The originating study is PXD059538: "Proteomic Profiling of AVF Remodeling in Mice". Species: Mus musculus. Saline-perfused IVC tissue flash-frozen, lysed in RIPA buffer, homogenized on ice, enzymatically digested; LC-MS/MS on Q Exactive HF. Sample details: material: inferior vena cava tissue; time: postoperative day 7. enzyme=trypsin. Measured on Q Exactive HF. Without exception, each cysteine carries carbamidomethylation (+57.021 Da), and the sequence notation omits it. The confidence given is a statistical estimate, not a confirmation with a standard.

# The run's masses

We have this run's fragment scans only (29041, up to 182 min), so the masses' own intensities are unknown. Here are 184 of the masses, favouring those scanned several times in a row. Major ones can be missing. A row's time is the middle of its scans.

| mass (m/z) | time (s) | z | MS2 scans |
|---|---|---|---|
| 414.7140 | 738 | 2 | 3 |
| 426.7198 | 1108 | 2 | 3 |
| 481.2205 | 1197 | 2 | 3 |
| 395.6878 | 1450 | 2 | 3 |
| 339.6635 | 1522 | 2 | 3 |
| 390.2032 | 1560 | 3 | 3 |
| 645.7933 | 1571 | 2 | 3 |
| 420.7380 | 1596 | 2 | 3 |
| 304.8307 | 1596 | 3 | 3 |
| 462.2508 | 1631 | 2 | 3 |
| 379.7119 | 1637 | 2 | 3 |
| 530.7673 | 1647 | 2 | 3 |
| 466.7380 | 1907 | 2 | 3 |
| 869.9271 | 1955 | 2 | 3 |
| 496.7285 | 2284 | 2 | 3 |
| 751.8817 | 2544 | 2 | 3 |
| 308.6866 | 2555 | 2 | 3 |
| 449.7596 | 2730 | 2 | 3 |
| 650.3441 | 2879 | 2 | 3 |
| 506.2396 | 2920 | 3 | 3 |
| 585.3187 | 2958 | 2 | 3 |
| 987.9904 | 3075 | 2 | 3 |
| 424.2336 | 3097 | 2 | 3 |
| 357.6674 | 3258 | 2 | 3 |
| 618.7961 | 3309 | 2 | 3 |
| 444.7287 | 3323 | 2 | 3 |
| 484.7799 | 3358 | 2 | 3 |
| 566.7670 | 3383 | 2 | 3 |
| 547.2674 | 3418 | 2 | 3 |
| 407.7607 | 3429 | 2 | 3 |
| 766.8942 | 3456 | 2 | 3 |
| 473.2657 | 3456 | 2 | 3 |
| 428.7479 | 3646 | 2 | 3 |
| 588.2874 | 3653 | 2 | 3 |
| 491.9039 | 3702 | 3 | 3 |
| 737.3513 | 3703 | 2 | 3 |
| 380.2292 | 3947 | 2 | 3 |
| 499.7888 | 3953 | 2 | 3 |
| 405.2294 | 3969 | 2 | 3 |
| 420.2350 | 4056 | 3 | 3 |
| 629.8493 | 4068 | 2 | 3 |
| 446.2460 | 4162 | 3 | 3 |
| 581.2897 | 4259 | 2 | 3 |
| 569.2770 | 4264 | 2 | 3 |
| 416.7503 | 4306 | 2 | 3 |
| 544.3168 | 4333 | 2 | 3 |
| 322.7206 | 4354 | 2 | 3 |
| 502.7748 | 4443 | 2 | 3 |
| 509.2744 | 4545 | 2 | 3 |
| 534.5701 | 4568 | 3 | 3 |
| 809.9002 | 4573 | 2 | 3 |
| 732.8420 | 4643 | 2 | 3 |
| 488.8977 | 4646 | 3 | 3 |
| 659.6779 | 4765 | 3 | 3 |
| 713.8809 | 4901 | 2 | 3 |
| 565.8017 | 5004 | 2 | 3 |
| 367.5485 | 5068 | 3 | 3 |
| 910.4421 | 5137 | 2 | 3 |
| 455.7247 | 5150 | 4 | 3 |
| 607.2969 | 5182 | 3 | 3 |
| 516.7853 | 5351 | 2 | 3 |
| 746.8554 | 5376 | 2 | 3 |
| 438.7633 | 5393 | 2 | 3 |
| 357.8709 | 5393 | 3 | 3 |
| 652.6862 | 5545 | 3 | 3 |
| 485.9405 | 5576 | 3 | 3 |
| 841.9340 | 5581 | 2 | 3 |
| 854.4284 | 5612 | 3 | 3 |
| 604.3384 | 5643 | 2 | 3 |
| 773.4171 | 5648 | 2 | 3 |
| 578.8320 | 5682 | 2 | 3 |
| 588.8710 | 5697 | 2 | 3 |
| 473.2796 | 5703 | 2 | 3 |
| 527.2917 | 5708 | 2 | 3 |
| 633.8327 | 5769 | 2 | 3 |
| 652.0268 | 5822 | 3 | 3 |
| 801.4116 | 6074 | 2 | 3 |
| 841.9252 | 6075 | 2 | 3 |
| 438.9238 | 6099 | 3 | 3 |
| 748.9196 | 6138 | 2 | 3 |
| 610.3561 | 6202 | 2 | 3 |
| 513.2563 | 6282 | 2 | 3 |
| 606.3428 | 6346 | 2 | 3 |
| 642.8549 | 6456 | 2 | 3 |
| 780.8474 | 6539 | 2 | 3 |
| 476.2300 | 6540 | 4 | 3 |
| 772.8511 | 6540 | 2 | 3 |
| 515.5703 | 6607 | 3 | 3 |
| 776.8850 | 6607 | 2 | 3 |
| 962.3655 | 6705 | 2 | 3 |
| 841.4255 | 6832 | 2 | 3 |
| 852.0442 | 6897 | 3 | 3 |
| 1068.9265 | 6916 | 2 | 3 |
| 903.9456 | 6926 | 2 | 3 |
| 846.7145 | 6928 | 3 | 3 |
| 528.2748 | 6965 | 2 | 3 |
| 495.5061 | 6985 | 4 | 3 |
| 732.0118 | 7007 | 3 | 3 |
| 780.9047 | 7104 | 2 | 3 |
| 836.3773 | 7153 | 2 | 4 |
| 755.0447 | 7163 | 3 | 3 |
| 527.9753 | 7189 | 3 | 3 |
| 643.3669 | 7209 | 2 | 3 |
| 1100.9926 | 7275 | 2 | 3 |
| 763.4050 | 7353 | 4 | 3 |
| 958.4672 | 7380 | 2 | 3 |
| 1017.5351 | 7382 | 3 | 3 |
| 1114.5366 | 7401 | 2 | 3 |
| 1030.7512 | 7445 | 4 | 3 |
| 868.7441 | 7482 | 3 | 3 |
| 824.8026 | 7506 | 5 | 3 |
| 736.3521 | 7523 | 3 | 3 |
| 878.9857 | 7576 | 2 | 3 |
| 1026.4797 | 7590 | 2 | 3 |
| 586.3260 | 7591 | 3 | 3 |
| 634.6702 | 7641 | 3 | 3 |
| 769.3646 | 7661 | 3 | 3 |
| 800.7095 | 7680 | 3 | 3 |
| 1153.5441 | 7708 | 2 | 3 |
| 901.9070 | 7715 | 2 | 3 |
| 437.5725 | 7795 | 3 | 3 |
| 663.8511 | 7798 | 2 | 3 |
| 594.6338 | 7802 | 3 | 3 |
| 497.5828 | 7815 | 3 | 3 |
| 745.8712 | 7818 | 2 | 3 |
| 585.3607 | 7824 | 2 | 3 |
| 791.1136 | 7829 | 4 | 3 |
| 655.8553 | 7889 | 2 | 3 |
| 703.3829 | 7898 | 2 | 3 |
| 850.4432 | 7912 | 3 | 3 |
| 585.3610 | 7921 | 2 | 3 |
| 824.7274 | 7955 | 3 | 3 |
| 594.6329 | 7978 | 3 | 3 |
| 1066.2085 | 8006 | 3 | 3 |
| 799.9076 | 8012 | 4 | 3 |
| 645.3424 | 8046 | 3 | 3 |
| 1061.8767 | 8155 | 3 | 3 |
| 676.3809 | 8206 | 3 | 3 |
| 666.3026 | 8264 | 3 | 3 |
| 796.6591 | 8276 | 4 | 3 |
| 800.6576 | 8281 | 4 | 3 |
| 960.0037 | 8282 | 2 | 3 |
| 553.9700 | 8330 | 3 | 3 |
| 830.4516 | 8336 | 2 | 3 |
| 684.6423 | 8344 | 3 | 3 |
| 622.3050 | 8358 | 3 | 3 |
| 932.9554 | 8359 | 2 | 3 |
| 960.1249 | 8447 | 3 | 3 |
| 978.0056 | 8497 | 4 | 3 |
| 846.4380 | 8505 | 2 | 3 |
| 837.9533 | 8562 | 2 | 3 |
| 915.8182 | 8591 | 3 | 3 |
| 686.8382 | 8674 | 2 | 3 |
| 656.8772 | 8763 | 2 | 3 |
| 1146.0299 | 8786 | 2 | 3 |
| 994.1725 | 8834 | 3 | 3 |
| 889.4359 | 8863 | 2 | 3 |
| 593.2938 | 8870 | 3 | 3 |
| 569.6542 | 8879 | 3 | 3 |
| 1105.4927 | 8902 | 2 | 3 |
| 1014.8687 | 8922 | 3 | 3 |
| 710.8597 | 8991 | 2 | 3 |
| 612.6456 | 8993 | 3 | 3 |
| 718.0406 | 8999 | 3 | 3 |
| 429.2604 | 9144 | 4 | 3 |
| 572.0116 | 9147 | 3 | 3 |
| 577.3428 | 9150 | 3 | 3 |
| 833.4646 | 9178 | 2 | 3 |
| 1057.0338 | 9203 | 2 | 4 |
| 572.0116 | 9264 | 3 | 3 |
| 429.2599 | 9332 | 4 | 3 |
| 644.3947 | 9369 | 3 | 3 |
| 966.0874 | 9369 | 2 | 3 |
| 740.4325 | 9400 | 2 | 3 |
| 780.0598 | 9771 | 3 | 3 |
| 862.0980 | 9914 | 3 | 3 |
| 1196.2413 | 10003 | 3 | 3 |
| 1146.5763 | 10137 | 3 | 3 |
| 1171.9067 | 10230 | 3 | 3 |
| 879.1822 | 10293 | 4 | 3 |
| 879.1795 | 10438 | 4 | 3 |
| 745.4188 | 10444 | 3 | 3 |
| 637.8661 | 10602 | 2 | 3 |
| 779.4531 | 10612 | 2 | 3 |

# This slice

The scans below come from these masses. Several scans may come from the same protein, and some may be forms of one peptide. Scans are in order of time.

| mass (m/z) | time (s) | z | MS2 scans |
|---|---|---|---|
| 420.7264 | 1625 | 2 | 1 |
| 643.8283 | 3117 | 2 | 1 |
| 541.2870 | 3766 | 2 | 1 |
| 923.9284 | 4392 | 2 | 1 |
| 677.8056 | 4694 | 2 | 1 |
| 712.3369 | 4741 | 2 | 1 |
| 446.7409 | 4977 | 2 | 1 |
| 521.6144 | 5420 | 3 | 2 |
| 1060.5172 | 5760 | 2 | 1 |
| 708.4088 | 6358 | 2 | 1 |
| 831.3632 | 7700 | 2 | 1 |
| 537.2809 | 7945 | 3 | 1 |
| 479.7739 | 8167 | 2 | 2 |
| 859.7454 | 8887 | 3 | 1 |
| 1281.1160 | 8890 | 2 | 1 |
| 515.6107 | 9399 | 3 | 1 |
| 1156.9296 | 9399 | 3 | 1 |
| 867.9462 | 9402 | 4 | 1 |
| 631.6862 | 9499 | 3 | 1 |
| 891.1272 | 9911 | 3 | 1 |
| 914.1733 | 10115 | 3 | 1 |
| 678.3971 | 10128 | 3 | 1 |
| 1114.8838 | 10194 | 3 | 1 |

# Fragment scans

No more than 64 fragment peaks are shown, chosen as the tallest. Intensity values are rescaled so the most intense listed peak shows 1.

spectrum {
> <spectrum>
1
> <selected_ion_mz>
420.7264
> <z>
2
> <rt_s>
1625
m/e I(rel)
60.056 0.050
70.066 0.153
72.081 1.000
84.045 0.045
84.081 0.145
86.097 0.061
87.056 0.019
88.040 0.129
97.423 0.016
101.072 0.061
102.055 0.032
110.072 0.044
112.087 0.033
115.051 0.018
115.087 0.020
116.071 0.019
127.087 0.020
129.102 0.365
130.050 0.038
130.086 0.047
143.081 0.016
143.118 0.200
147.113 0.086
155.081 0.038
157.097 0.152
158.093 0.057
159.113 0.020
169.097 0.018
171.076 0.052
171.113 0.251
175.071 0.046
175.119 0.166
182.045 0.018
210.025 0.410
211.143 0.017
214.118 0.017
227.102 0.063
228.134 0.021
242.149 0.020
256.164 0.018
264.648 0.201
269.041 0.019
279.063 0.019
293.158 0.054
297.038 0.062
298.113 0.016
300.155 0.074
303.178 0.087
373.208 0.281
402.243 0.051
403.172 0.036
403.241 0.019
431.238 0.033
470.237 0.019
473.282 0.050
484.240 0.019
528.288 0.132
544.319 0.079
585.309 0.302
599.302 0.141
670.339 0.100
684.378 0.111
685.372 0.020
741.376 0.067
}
First choice: VAAPEPEK
Chance of being right: 99%
Other possibilities: -
Explained peaks: 147.113 = y1; 373.208 = y3; 599.302 = y5; 300.155 = y5 2+; 670.339 = y6; 741.376 = y7; 171.113 = b2; 242.149 = b3; 129.102 = y1-H2O; 130.086 = y1-NH3; 484.240 = y4-H2O; 143.118 = a2; 115.087 = int(AA-CO); 143.081 = int(AA); 169.097 = int(AP); 227.102 = int(PE); 70.066 = immonium P; 72.081 = immonium V; 84.045 = immonium E-H2O; 84.081 = immonium K-NH3; 102.055 = immonium E
Likely also present: GVVGPQGAR [z=2] - 157.097 = b2; 175.119 = y1; 256.164 = b3; 303.178 = y3; 431.238 = y4; 528.288 = y5; 585.309 = y6; 684.378 = y7

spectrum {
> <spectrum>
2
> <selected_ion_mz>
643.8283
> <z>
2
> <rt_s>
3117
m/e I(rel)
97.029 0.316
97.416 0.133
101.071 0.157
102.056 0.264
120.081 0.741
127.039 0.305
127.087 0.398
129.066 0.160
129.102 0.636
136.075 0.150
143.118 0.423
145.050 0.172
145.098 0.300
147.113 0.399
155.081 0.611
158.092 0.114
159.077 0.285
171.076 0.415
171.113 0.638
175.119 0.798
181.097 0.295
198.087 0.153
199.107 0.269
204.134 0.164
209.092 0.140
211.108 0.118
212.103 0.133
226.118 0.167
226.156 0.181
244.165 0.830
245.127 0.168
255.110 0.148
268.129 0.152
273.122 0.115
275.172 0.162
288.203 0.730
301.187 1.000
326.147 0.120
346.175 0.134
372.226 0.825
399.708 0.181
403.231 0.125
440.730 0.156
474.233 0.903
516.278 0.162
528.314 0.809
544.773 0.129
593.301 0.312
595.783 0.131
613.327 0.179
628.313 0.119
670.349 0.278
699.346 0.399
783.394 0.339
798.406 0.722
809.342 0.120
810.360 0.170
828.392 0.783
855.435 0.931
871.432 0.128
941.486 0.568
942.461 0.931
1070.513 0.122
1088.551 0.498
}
First choice: TPFLEASTHQR
Chance of being right: 99%
Other possibilities: -
Explained peaks: 175.119 = y1; 628.313 = y5; 699.346 = y6; 828.392 = y7; 941.486 = y8; 1088.551 = y9; 544.773 = y9 2+; 593.301 = y10 2+; 199.107 = b2; 346.175 = b3; 158.092 = y1-NH3; 181.097 = b2-H2O; 171.113 = a2; 326.147 = int(STH); 101.071 = immonium Q; 102.056 = immonium E; 120.081 = immonium F

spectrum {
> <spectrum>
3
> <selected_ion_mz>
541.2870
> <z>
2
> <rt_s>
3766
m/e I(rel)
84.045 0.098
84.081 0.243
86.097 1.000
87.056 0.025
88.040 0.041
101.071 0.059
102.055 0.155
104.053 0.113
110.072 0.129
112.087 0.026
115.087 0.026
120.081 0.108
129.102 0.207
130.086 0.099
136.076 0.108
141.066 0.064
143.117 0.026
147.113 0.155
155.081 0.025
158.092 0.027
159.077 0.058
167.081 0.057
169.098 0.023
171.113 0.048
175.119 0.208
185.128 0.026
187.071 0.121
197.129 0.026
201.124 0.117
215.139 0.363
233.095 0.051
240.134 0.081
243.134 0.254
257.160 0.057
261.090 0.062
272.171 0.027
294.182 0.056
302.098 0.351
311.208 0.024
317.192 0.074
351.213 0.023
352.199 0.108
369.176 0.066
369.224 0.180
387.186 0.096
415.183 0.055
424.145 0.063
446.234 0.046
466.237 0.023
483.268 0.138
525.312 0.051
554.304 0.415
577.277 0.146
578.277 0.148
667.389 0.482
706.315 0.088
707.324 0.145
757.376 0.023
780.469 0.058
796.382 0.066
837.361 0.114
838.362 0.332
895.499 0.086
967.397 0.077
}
First choice: ADDILANPPR
Chance of being right: 99%
Other possibilities: -
Explained peaks: 175.119 = y1; 272.171 = y2; 369.224 = y3; 483.268 = y4; 554.304 = y5; 667.389 = y6; 780.469 = y7; 895.499 = y8; 187.071 = b2; 302.098 = b3; 415.183 = b4; 158.092 = y1-NH3; 351.213 = y3-H2O; 352.199 = y3-NH3; 466.237 = y4-NH3; 159.077 = a2; 387.186 = a4; 185.128 = int(LA); 86.097 = immonium L/I; 87.056 = immonium N; 88.040 = immonium D; 112.087 = immonium R-NH3

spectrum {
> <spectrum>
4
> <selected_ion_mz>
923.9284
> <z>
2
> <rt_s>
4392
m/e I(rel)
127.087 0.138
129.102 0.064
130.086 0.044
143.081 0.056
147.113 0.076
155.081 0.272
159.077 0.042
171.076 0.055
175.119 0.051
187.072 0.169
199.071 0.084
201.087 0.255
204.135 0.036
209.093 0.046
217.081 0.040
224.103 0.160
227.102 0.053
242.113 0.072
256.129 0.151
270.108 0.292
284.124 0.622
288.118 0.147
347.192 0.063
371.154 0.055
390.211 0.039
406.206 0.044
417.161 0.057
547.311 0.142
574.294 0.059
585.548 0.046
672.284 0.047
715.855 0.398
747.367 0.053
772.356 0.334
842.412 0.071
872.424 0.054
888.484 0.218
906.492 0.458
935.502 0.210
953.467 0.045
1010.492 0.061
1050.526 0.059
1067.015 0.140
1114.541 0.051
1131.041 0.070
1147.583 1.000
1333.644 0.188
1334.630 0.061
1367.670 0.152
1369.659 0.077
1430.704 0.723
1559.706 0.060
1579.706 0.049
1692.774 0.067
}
First choice: ESAEPGEPDSSTLSLAEK
Chance of being right: 99%
Other possibilities: -
Explained peaks: 147.113 = y1; 347.192 = y3; 547.311 = y5; 935.502 = y9; 1050.526 = y10; 1147.583 = y11; 574.294 = y11 2+; 1333.644 = y13; 1430.704 = y14; 715.855 = y14 2+; 217.081 = b2; 288.118 = b3; 417.161 = b4; 129.102 = y1-H2O; 130.086 = y1-NH3; 199.071 = b2-H2O; 270.108 = b3-H2O; 127.087 = int(PG-CO); 155.081 = int(PG); 159.077 = int(SA); 187.072 = int(GE); 201.087 = int(AE); 209.093 = int(EP-H2O); 227.102 = int(EP); 284.124 = int(EPG)

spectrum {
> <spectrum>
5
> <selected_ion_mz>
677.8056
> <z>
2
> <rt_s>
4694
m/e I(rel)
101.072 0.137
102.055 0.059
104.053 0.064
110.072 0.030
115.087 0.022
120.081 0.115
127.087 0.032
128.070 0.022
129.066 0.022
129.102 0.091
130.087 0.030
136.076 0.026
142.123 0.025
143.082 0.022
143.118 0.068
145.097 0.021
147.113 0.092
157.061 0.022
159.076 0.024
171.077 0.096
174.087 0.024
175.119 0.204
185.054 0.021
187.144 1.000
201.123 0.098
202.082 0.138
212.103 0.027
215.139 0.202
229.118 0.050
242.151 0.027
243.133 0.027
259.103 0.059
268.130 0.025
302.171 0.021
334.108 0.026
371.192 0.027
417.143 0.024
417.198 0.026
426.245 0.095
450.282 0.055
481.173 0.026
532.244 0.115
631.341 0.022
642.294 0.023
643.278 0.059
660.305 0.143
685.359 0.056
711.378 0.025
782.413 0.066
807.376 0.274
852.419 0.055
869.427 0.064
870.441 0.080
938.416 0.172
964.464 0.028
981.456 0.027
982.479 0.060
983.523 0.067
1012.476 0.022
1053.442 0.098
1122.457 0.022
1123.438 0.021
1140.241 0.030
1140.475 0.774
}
First choice: TISDMFQNQDR
Chance of being right: 99%
Other possibilities: -
Explained peaks: 175.119 = y1; 532.244 = y4; 660.305 = y5; 807.376 = y6; 938.416 = y7; 1053.442 = y8; 1140.475 = y9; 215.139 = b2; 302.171 = b3; 417.198 = b4; 642.294 = y5-H2O; 643.278 = y5-NH3; 1122.457 = y9-H2O; 1123.438 = y9-NH3; 187.144 = a2; 201.123 = int(IS); 334.108 = int(SDM); 481.173 = int(SDMF); 101.072 = immonium Q; 104.053 = immonium M; 120.081 = immonium F

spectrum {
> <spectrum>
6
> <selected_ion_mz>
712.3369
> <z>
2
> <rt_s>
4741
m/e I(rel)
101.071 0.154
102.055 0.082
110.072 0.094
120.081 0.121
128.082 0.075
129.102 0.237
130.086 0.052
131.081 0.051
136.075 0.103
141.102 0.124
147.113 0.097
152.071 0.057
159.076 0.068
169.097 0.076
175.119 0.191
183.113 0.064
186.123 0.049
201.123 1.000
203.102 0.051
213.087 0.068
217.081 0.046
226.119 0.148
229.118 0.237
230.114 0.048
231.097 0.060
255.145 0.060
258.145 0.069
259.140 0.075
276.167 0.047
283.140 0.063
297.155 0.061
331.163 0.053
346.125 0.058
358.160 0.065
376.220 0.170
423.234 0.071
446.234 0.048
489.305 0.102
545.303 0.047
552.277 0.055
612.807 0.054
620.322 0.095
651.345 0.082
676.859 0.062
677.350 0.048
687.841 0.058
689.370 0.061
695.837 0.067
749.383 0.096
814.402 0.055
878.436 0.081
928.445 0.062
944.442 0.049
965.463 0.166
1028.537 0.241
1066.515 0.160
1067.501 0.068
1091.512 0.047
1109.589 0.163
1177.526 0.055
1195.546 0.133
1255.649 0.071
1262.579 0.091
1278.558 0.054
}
First choice: DIETSEEMLTQK
Chance of being right: 99%
Other possibilities: -
Explained peaks: 147.113 = y1; 376.220 = y3; 489.305 = y4; 749.383 = y6; 878.436 = y7; 965.463 = y8; 1066.515 = y9; 1195.546 = y10; 229.118 = b2; 358.160 = b3; 129.102 = y1-H2O; 130.086 = y1-NH3; 258.145 = y2-NH3; 1177.526 = y10-H2O; 201.123 = a2; 346.125 = int(SEE); 101.071 = immonium Q; 102.055 = immonium E

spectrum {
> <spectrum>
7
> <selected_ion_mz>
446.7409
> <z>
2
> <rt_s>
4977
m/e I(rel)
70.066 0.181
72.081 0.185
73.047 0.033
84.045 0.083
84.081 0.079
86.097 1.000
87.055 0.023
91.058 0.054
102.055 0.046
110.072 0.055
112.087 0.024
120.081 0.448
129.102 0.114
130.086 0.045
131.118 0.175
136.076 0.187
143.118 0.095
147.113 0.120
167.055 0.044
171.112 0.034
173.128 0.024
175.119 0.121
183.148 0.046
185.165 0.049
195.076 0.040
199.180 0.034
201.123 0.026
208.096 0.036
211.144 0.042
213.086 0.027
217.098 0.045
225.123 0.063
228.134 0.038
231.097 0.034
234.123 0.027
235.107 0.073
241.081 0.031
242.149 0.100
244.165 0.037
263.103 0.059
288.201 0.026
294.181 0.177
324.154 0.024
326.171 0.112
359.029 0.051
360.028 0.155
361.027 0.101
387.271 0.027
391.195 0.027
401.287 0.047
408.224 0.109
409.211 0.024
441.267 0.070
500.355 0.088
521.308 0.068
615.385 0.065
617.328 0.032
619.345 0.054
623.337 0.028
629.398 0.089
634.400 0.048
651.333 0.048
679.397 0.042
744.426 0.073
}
First choice: EELINFK
Chance of being right: 99%
Other possibilities: -
Explained peaks: 147.113 = y1; 294.181 = y2; 408.224 = y3; 521.308 = y4; 129.102 = y1-H2O; 130.086 = y1-NH3; 391.195 = y3-NH3; 241.081 = b2-H2O; 102.055 = a1; 231.097 = a2; 84.045 = immonium E-H2O; 84.081 = immonium K-NH3; 86.097 = immonium L/I; 87.055 = immonium N; 120.081 = immonium F

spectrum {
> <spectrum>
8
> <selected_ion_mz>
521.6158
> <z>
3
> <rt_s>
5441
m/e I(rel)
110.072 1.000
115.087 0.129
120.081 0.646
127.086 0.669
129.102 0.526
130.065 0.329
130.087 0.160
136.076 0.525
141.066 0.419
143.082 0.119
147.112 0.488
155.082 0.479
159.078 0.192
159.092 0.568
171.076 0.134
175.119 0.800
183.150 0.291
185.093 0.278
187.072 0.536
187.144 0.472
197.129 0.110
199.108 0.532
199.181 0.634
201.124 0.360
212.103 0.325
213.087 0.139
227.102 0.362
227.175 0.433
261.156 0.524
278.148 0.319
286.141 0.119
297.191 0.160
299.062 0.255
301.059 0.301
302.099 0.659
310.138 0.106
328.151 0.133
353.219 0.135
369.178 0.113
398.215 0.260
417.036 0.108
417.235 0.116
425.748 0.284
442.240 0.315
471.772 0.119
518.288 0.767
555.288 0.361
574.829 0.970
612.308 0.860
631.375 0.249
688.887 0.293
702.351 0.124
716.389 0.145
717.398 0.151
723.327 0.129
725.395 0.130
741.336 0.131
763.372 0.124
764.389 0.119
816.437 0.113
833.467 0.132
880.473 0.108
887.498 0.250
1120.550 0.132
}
Relative to scan 3, this peptide measures about 481.27 Da heavier. The peaks in common include scan 3's b2, b3 and y1.
First choice: ADDILANPPRLPDR
Chance of being right: 90%
Other possibilities: -
Explained peaks: 175.119 = y1; 425.748 = y7 2+; 518.288 = y9 2+; 574.829 = y10 2+; 631.375 = y11 2+; 688.887 = y12 2+; 187.072 = b2; 302.099 = b3; 833.467 = y7-NH3; 417.235 = y7-NH3 2+; 159.078 = a2

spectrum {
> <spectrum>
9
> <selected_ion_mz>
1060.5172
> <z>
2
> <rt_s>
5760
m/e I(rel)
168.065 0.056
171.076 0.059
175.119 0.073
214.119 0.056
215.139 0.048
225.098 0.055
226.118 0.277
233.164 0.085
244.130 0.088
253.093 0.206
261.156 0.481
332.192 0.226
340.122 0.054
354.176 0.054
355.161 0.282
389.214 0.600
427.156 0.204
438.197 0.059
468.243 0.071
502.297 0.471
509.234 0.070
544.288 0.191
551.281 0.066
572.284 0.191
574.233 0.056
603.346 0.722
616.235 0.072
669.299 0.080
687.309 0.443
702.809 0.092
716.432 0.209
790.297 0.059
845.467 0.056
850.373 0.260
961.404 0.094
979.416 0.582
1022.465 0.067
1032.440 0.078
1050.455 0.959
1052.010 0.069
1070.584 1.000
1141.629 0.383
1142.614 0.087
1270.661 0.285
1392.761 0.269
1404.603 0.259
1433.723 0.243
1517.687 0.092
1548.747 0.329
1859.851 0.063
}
First choice: LFSSHDYEAPQEITLGANK
Chance of being right: 99%
Other possibilities: -
Explained peaks: 332.192 = y3; 389.214 = y4; 502.297 = y5; 603.346 = y6; 716.432 = y7; 845.467 = y8; 1070.584 = y10; 1141.629 = y11; 1270.661 = y12; 1433.723 = y13; 1548.747 = y14; 261.156 = b2; 572.284 = b5; 687.309 = b6; 850.373 = b7; 979.416 = b8; 1050.455 = b9; 1404.603 = b12; 702.809 = b12 2+; 1517.687 = b13; 244.130 = y2-NH3; 669.299 = b6-H2O; 961.404 = b8-H2O; 1032.440 = b9-H2O; 233.164 = a2; 544.288 = a5; 1052.010 = parent-NH3 2+; 215.139 = int(IT); 225.098 = int(SH); 226.118 = int(PQ); 253.093 = int(HD); 340.122 = int(SHD); 355.161 = int(PQE); 427.156 = int(SSHD); 468.243 = int(PQEI)

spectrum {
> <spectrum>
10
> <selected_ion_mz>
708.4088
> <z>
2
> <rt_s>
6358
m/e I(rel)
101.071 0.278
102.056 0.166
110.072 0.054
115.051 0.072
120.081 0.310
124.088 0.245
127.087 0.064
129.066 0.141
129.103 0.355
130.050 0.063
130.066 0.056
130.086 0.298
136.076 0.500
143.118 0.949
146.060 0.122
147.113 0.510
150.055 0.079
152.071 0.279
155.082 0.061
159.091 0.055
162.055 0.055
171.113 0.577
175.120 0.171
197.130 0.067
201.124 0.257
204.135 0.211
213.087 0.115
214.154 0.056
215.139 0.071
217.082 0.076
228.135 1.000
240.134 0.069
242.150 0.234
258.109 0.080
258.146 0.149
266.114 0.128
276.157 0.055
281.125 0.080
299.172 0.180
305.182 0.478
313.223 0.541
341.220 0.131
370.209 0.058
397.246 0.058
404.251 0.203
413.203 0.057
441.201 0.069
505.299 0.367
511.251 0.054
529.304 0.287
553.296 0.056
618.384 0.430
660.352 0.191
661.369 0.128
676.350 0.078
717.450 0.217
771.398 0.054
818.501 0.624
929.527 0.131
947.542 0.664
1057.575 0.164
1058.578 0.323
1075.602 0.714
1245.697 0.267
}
First choice: VAGIQETVLTVTGK
Chance of being right: 99%
Other possibilities: -
Explained peaks: 147.113 = y1; 204.135 = y2; 305.182 = y3; 404.251 = y4; 505.299 = y5; 618.384 = y6; 717.450 = y7; 818.501 = y8; 947.542 = y9; 1075.602 = y10; 1245.697 = y12; 171.113 = b2; 228.135 = b3; 341.220 = b4; 129.103 = y1-H2O; 130.086 = y1-NH3; 929.527 = y9-H2O; 1058.578 = y10-NH3; 529.304 = y10-H2O 2+; 143.118 = a2; 313.223 = a4; 129.066 = int(AG); 197.130 = int(LT-H2O); 201.124 = int(TV); 214.154 = int(IQ-CO); 215.139 = int(LT); 240.134 = int(VTG-H2O); 242.150 = int(IQ); 258.109 = int(QE); 258.146 = int(VTG); 299.172 = int(GIQ); 370.209 = int(AGIQ); 101.071 = immonium Q; 102.056 = immonium E

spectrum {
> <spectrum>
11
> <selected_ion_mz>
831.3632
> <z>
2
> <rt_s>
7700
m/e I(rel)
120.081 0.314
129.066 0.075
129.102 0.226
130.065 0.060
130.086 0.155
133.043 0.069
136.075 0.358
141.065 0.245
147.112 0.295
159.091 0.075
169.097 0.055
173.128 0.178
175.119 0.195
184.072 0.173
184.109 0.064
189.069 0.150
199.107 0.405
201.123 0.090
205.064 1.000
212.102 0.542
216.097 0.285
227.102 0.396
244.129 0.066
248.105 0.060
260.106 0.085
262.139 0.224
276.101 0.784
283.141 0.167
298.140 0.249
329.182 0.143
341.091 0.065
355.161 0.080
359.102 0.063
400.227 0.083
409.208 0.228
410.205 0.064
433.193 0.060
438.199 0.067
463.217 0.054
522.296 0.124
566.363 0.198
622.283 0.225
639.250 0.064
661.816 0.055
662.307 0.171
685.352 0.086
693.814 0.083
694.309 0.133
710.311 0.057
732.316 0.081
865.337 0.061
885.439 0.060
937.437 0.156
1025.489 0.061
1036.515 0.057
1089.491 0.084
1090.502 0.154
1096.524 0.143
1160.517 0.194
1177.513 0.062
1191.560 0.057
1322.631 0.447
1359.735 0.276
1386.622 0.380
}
First choice: M(ox)GAPEAGM(ox)AEYLFDK
Chance of being right: 99%
Other possibilities: -
Explained peaks: 147.112 = y1; 262.139 = y2; 409.208 = y3; 522.296 = y4; 685.352 = y5; 885.439 = y7; 1089.491 = y9; 1160.517 = y10; 1386.622 = y12; 693.814 = y12 2+; 205.064 = b2; 276.101 = b3; 129.102 = y1-H2O; 130.086 = y1-NH3; 244.129 = y2-H2O; 1025.489 = y9-CH4SO; 1096.524 = y10-CH4SO; 1322.631 = y12-CH4SO; 661.816 = y12-CH4SO 2+; 141.065 = b2-CH4SO; 212.102 = b3-CH4SO; 438.199 = b5-CH4SO; 248.105 = a3; 298.140 = int(APE); 355.161 = int(GAPE); 120.081 = immonium F; 136.075 = immonium Y

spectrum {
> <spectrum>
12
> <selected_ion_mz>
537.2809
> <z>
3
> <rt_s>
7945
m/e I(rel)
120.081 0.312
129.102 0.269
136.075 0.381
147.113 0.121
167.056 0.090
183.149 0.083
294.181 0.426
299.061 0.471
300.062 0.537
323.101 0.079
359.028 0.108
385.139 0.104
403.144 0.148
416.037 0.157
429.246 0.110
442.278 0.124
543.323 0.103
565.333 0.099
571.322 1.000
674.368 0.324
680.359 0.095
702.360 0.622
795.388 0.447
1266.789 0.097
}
First choice: RTLAEMIDDTAVFK
Chance of being right: 99%
Other possibilities: -
Explained peaks: 147.113 = y1; 294.181 = y2; 565.333 = y5; 680.359 = y6; 795.388 = y7; 442.278 = b4; 571.322 = b5; 702.360 = b6; 129.102 = y1-H2O; 543.323 = a5; 674.368 = a6; 403.144 = int(DDTA); 120.081 = immonium F

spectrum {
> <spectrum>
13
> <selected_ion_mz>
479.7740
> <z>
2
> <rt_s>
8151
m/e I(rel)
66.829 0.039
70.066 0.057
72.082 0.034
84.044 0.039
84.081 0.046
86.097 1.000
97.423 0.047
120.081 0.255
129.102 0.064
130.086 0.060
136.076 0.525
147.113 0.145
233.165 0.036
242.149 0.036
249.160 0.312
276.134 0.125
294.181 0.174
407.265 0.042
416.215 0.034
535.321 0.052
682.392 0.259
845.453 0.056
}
First choice: LYFGALFK
Chance of being right: 99%
Other possibilities: -
Explained peaks: 147.113 = y1; 294.181 = y2; 407.265 = y3; 535.321 = y5; 682.392 = y6; 845.453 = y7; 129.102 = y1-H2O; 130.086 = y1-NH3; 249.160 = a2; 242.149 = int(GAL); 276.134 = int(FGA); 84.081 = immonium K-NH3; 86.097 = immonium L/I; 120.081 = immonium F; 136.076 = immonium Y

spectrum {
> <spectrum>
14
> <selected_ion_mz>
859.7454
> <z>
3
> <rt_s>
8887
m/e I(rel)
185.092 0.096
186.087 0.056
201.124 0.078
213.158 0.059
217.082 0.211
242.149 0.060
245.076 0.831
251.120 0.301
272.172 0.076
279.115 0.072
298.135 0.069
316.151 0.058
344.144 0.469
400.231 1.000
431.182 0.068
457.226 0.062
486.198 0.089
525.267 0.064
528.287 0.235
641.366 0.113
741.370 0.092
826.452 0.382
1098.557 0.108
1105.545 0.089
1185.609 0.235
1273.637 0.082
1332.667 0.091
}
First choice: DEVLSP(ox)SWDSLFSGSQGQLQPGAR
Chance of being right: 30%
Other possibilities: anything else 70%
Explained peaks: 400.231 = y4; 528.287 = y5; 641.366 = y6; 826.452 = y8; 1098.557 = y11; 1185.609 = y12; 1332.667 = y13; 245.076 = b2; 344.144 = b3; 457.226 = b4; 217.082 = a2; 316.151 = a3; 186.087 = int(QG); 201.124 = int(LS); 213.158 = int(VL); 242.149 = int(QL)

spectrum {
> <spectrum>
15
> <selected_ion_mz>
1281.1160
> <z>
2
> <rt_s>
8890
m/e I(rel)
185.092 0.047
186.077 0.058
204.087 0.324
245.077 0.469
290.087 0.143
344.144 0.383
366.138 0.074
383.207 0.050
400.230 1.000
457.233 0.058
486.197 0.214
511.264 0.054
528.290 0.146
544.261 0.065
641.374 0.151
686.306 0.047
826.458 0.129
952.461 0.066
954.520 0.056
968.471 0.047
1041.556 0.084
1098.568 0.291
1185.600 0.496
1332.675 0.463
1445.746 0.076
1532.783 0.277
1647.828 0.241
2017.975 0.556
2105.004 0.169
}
First choice: DEVLSPSWDSLFSGSQGQLQPGAR
Chance of being right: 99%
Other possibilities: -
Explained peaks: 400.230 = y4; 528.290 = y5; 641.374 = y6; 826.458 = y8; 954.520 = y9; 1041.556 = y10; 1098.568 = y11; 1185.600 = y12; 1332.675 = y13; 1445.746 = y14; 1532.783 = y15; 1647.828 = y16; 2017.975 = y19; 2105.004 = y20; 245.077 = b2; 344.144 = b3; 457.233 = b4; 544.261 = b5; 383.207 = y4-NH3; 511.264 = y5-NH3; 952.461 = y18-NH3 2+; 185.092 = int(SP); 486.197 = int(PSWD)

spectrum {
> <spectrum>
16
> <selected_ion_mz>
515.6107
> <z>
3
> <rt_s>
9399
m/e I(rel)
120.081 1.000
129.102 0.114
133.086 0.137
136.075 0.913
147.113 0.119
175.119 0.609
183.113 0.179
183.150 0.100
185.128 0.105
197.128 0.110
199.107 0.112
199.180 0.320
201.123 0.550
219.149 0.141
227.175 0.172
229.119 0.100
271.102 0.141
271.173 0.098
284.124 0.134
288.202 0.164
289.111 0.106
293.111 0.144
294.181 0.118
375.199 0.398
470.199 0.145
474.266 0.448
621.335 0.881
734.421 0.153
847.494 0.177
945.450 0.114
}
First choice: EVPEGWLIFVAER
Chance of being right: 99%
Other possibilities: -
Explained peaks: 175.119 = y1; 375.199 = y3; 474.266 = y4; 621.335 = y5; 734.421 = y6; 847.494 = y7; 229.119 = b2; 201.123 = a2; 197.128 = int(VP); 199.180 = int(LI-CO); 227.175 = int(LI); 284.124 = int(PEG); 120.081 = immonium F

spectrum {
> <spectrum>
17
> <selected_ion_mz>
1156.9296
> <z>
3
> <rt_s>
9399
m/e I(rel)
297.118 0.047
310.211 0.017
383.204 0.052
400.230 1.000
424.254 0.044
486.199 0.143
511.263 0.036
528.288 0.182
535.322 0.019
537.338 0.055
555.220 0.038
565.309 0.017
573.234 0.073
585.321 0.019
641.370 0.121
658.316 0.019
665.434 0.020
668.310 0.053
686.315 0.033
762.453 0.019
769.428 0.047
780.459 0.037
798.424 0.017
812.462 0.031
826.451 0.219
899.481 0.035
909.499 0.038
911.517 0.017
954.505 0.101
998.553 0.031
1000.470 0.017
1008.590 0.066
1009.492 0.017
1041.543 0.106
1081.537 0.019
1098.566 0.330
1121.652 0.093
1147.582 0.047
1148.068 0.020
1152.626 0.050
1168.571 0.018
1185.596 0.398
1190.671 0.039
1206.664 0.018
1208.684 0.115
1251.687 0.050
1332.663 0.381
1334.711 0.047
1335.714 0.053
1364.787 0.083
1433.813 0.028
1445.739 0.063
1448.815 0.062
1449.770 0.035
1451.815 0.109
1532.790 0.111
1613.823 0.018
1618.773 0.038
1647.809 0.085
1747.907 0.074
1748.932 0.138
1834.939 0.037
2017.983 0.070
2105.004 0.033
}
Against scan 15, this peptide measures about 907.55 Da heavier. Shared peaks include that scan's y11, y12, y13, y14, y15, y16, y19 and y20. Shifted by that mass: scan 15's b2 to 1152.626 (b11 here), b3 to 1251.687 (b12 here), b4 to 1364.787 (b13 here), b5 to 1451.815 (b14 here).
First choice: GSVPIVNLKDEVLSPSWDSLFSGSQGQLQPGAR
Chance of being right: 99%
Other possibilities: -
Explained peaks: 400.230 = y4; 528.288 = y5; 641.370 = y6; 769.428 = y7; 826.451 = y8; 954.505 = y9; 1041.543 = y10; 1098.566 = y11; 1185.596 = y12; 1332.663 = y13; 1445.739 = y14; 1532.790 = y15; 1647.809 = y16; 2017.983 = y19; 1009.492 = y19 2+; 2105.004 = y20; 780.459 = b8; 1152.626 = b11; 1251.687 = b12; 1364.787 = b13; 1451.815 = b14; 383.204 = y4-NH3; 511.263 = y5-NH3; 1081.537 = y11-NH3; 1168.571 = y12-NH3; 658.316 = y13-NH3 2+; 1000.470 = y19-H2O 2+; 535.322 = b6-H2O; 762.453 = b8-H2O; 1433.813 = b14-H2O; 310.211 = int(VPI); 424.254 = int(PIVN); 486.199 = int(PSWD); 537.338 = int(PIVNL); 573.234 = int(PSWDS); 665.434 = int(PIVNLK); 686.315 = int(PSWDSL)

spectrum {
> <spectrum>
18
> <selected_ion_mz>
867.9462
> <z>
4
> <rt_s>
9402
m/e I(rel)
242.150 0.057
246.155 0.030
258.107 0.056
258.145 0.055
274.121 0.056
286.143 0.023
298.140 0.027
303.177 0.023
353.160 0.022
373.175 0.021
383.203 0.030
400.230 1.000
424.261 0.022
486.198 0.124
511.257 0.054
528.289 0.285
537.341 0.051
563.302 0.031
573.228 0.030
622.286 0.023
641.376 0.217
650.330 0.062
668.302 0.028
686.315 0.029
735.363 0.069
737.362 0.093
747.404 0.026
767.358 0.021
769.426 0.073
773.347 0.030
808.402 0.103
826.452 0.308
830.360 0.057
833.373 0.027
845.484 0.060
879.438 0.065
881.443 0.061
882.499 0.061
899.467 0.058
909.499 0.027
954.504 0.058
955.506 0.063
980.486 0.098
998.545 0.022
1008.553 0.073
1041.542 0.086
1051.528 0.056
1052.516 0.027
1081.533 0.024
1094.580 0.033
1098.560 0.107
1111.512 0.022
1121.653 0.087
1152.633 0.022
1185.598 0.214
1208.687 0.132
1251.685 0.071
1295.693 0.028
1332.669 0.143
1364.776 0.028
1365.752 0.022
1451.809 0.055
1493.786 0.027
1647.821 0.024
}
The same neutral mass as scan 17, at another charge and at about the same time. The peaks in common include scan 17's y7, y8, y9, y10, y11, y12, y13 and y16.
First choice: GSVPIVNLKDEVLSPSWDSLFSGSQGQLQPGAR
Chance of being right: 99%
Other possibilities: -
Explained peaks: 246.155 = y2; 303.177 = y3; 400.230 = y4; 528.289 = y5; 641.376 = y6; 769.426 = y7; 826.452 = y8; 954.504 = y9; 1041.542 = y10; 1098.560 = y11; 1185.598 = y12; 1332.669 = y13; 1647.821 = y16; 1152.633 = b11; 1251.685 = b12; 1364.776 = b13; 1451.809 = b14; 383.203 = y4-NH3; 511.257 = y5-NH3; 1081.533 = y11-NH3; 242.150 = int(QL); 274.121 = int(SW); 486.198 = int(PSWD); 537.341 = int(PIVNL); 573.228 = int(PSWDS); 686.315 = int(PSWDSL); 955.506 = y9 isotope

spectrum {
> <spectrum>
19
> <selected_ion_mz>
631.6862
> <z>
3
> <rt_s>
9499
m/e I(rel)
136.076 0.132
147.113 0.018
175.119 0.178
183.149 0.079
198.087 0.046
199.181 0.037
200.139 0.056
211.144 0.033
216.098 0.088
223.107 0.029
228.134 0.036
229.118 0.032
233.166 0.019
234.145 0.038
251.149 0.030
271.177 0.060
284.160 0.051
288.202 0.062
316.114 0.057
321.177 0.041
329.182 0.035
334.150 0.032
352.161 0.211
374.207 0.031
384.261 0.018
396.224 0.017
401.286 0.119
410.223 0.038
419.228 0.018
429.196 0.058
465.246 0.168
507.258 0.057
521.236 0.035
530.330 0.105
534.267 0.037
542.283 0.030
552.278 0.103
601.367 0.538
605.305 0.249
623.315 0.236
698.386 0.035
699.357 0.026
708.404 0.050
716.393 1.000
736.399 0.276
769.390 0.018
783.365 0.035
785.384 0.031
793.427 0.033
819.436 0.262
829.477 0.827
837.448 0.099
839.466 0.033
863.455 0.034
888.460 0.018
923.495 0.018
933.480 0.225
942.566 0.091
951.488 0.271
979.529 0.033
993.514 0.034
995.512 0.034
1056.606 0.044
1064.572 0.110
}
First choice: DVHLSALTNILDAELIR
Chance of being right: 99%
Other possibilities: -
Explained peaks: 175.119 = y1; 288.202 = y2; 401.286 = y3; 530.330 = y4; 601.367 = y5; 716.393 = y6; 829.477 = y7; 942.566 = y8; 1056.606 = y9; 352.161 = b3; 465.246 = b4; 552.278 = b5; 623.315 = b6; 736.399 = b7; 837.448 = b8; 419.228 = b8 2+; 951.488 = b9; 1064.572 = b10; 271.177 = y2-NH3; 384.261 = y3-NH3; 698.386 = y6-H2O; 334.150 = b3-H2O; 534.267 = b5-H2O; 605.305 = b6-H2O; 819.436 = b8-H2O; 410.223 = b8-H2O 2+; 933.480 = b9-H2O; 708.404 = a7; 923.495 = a9; 198.087 = int(TN-H2O); 200.139 = int(NI-CO); 216.098 = int(TN); 228.134 = int(NI); 229.118 = int(LD); 251.149 = int(HL); 316.114 = int(DAE); 329.182 = int(LTN); 429.196 = int(LDAE)

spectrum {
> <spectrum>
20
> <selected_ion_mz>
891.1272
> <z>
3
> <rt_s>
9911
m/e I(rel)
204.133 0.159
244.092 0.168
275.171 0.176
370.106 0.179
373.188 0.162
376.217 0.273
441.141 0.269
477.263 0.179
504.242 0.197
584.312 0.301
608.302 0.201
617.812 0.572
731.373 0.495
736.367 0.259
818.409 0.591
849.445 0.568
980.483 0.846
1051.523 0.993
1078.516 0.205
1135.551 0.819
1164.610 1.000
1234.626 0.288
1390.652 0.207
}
First choice: DRNVVFSPYGVSSVLAMLQMTTAGK
Chance of being right: 99%
Other possibilities: -
Explained peaks: 204.133 = y2; 275.171 = y3; 376.217 = y4; 477.263 = y5; 608.302 = y6; 736.367 = y7; 849.445 = y8; 980.483 = y9; 1051.523 = y10; 1164.610 = y11; 584.312 = b5; 731.373 = b6; 818.409 = b7; 1078.516 = b9; 1135.551 = b10; 1234.626 = b11; 617.812 = b11 2+; 1390.652 = b13-H2O; 373.188 = int(MLQ); 504.242 = int(PYGVS)

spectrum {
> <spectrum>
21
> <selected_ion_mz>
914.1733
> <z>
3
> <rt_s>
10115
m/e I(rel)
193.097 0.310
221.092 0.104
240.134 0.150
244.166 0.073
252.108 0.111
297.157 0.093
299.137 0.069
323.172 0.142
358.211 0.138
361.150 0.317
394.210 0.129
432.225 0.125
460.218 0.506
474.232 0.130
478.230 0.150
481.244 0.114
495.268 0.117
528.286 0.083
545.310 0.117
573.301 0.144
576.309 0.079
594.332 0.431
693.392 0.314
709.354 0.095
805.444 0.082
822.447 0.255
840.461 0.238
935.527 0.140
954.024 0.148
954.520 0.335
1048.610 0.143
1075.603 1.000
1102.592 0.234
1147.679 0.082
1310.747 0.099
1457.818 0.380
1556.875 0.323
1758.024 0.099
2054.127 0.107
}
First choice: GYGTVIPPQASLVFYVLLLDVHNPK
Chance of being right: 99%
Other possibilities: -
Explained peaks: 244.166 = y2; 358.211 = y3; 495.268 = y4; 594.332 = y5; 709.354 = y6; 822.447 = y7; 935.527 = y8; 1048.610 = y9; 1147.679 = y10; 1310.747 = y11; 1457.818 = y12; 1556.875 = y13; 1075.603 = y19 2+; 221.092 = b2; 478.230 = b5; 361.150 = b4-H2O; 460.218 = b5-H2O; 573.301 = b6-H2O; 193.097 = a2; 252.108 = int(HN); 297.157 = int(PQA); 323.172 = int(PPQ); 394.210 = int(PPQA); 481.244 = int(PPQAS)

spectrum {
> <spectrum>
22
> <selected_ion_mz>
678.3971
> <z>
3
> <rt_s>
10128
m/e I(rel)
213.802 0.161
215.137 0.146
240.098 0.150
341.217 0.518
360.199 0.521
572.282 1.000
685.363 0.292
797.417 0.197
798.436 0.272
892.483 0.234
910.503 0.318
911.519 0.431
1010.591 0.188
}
First choice: EQLQALNLLVILLPDANR
Chance of being right: 90%
Other possibilities: -
Explained peaks: 360.199 = y3; 572.282 = y5; 685.363 = y6; 798.436 = y7; 911.519 = y8; 1010.591 = y9; 797.417 = b7; 910.503 = b8; 240.098 = b2-H2O; 892.483 = b8-H2O; 341.217 = int(LNL)

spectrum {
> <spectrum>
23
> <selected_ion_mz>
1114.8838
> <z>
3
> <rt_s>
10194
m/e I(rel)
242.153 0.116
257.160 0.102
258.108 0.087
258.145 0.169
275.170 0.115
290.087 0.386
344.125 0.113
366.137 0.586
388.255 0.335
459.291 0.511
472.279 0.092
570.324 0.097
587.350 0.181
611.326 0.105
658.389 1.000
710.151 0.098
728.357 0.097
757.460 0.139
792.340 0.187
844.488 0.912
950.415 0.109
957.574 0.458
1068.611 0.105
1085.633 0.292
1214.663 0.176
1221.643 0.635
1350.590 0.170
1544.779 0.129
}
First choice: LGMPDMFSATLADFTSLSDQEQLSVAQALQK
Chance of being right: 90%
Other possibilities: -
Explained peaks: 275.170 = y2; 388.255 = y3; 459.291 = y4; 587.350 = y5; 658.389 = y6; 757.460 = y7; 844.488 = y8; 957.574 = y9; 1085.633 = y10; 1214.663 = y11; 1544.779 = y14; 792.340 = b7; 950.415 = b9; 1350.590 = b13; 257.160 = y2-H2O; 258.145 = y2-NH3; 570.324 = y5-NH3; 1068.611 = y10-NH3; 258.108 = int(QE); 344.125 = int(MPD)

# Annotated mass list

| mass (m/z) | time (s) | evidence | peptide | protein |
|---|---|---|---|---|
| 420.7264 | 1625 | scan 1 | VAAPEPEK | Ikbip |
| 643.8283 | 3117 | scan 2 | TPFLEASTHQR | Serpine1 |
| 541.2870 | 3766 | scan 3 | ADDILANPPR | Col18a1 |
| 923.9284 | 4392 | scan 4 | ESAEPGEPDSSTLSLAEK | Svil |
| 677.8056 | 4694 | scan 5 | TISDMFQNQDR | Fkbp10 |
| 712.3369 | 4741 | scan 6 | DIETSEEMLTQK | Ikbip |
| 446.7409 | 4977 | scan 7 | EELINFK | Snx5 |
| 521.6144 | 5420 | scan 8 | ADDILANPPRLPDR | Col18a1 |
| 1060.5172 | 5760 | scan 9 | LFSSHDYEAPQEITLGANK | Fkbp10 |
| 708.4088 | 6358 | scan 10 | VAGIQETVLTVTGK | Svil |
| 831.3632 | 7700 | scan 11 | M(ox)GAPEAGM(ox)AEYLFDK | Fth1 |
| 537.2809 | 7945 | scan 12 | RTLAEMIDDTAVFK | Ikbip |
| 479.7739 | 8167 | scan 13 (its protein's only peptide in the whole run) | LYFGALFK | Cass4 (rests on one peptide) |
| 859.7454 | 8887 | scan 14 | DEVLSP(ox)SWDSLFSGSQGQLQPGAR (only a guess) | Col18a1, if the peptide is right |
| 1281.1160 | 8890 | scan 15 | DEVLSPSWDSLFSGSQGQLQPGAR | Col18a1 |
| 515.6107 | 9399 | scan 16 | EVPEGWLIFVAER | Col18a1 |
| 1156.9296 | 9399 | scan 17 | GSVPIVNLKDEVLSPSWDSLFSGSQGQLQPGAR | Col18a1 |
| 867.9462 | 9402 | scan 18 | GSVPIVNLKDEVLSPSWDSLFSGSQGQLQPGAR | Col18a1 |
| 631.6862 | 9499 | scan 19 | DVHLSALTNILDAELIR | Serpine1 |
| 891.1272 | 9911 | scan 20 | DRNVVFSPYGVSSVLAMLQMTTAGK | Serpine1 |
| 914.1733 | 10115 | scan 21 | GYGTVIPPQASLVFYVLLLDVHNPK | Fkbp10 |
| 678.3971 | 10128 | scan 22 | EQLQALNLLVILLPDANR | Arhgap18 |
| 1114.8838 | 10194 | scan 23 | LGMPDMFSATLADFTSLSDQEQLSVAQALQK | Serpine1 |

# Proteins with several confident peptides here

- Scans 1, 6 and 12: 3 peptides of Inhibitor of nuclear factor kappa-B kinase-interacting protein (Ikbip, Q9DBZ1). These scans cover residues 14-21, 130-141 and 158-171 of its 373 residues.
- Scans 2, 19, 20 and 23: 4 peptides of Plasminogen activator inhibitor 1 (Serpine1, P22777). These scans cover residues 52-76, 200-210, 267-283 and 316-346 of its 402 residues.
- Scans 3, 8, 15, 16, 17 and 18: 5 peptides of Collagen alpha-1(XVIII) chain (Col18a1, P39061). These scans cover residues 1478-1490, 1551-1564 and 1657-1689 of its 1774 residues. Scan 14 may belong here too.
- Scans 4 and 10: 2 peptides of Supervillin (Svil, Q8K4L3). These scans cover residues 760-777 and 1237-1250 of its 2170 residues.
- Scans 5, 9 and 21: 3 peptides of Peptidyl-prolyl cis-trans isomerase FKBP10 (Fkbp10, Q61576). These scans cover residues 240-264, 415-433 and 545-555 of its 581 residues.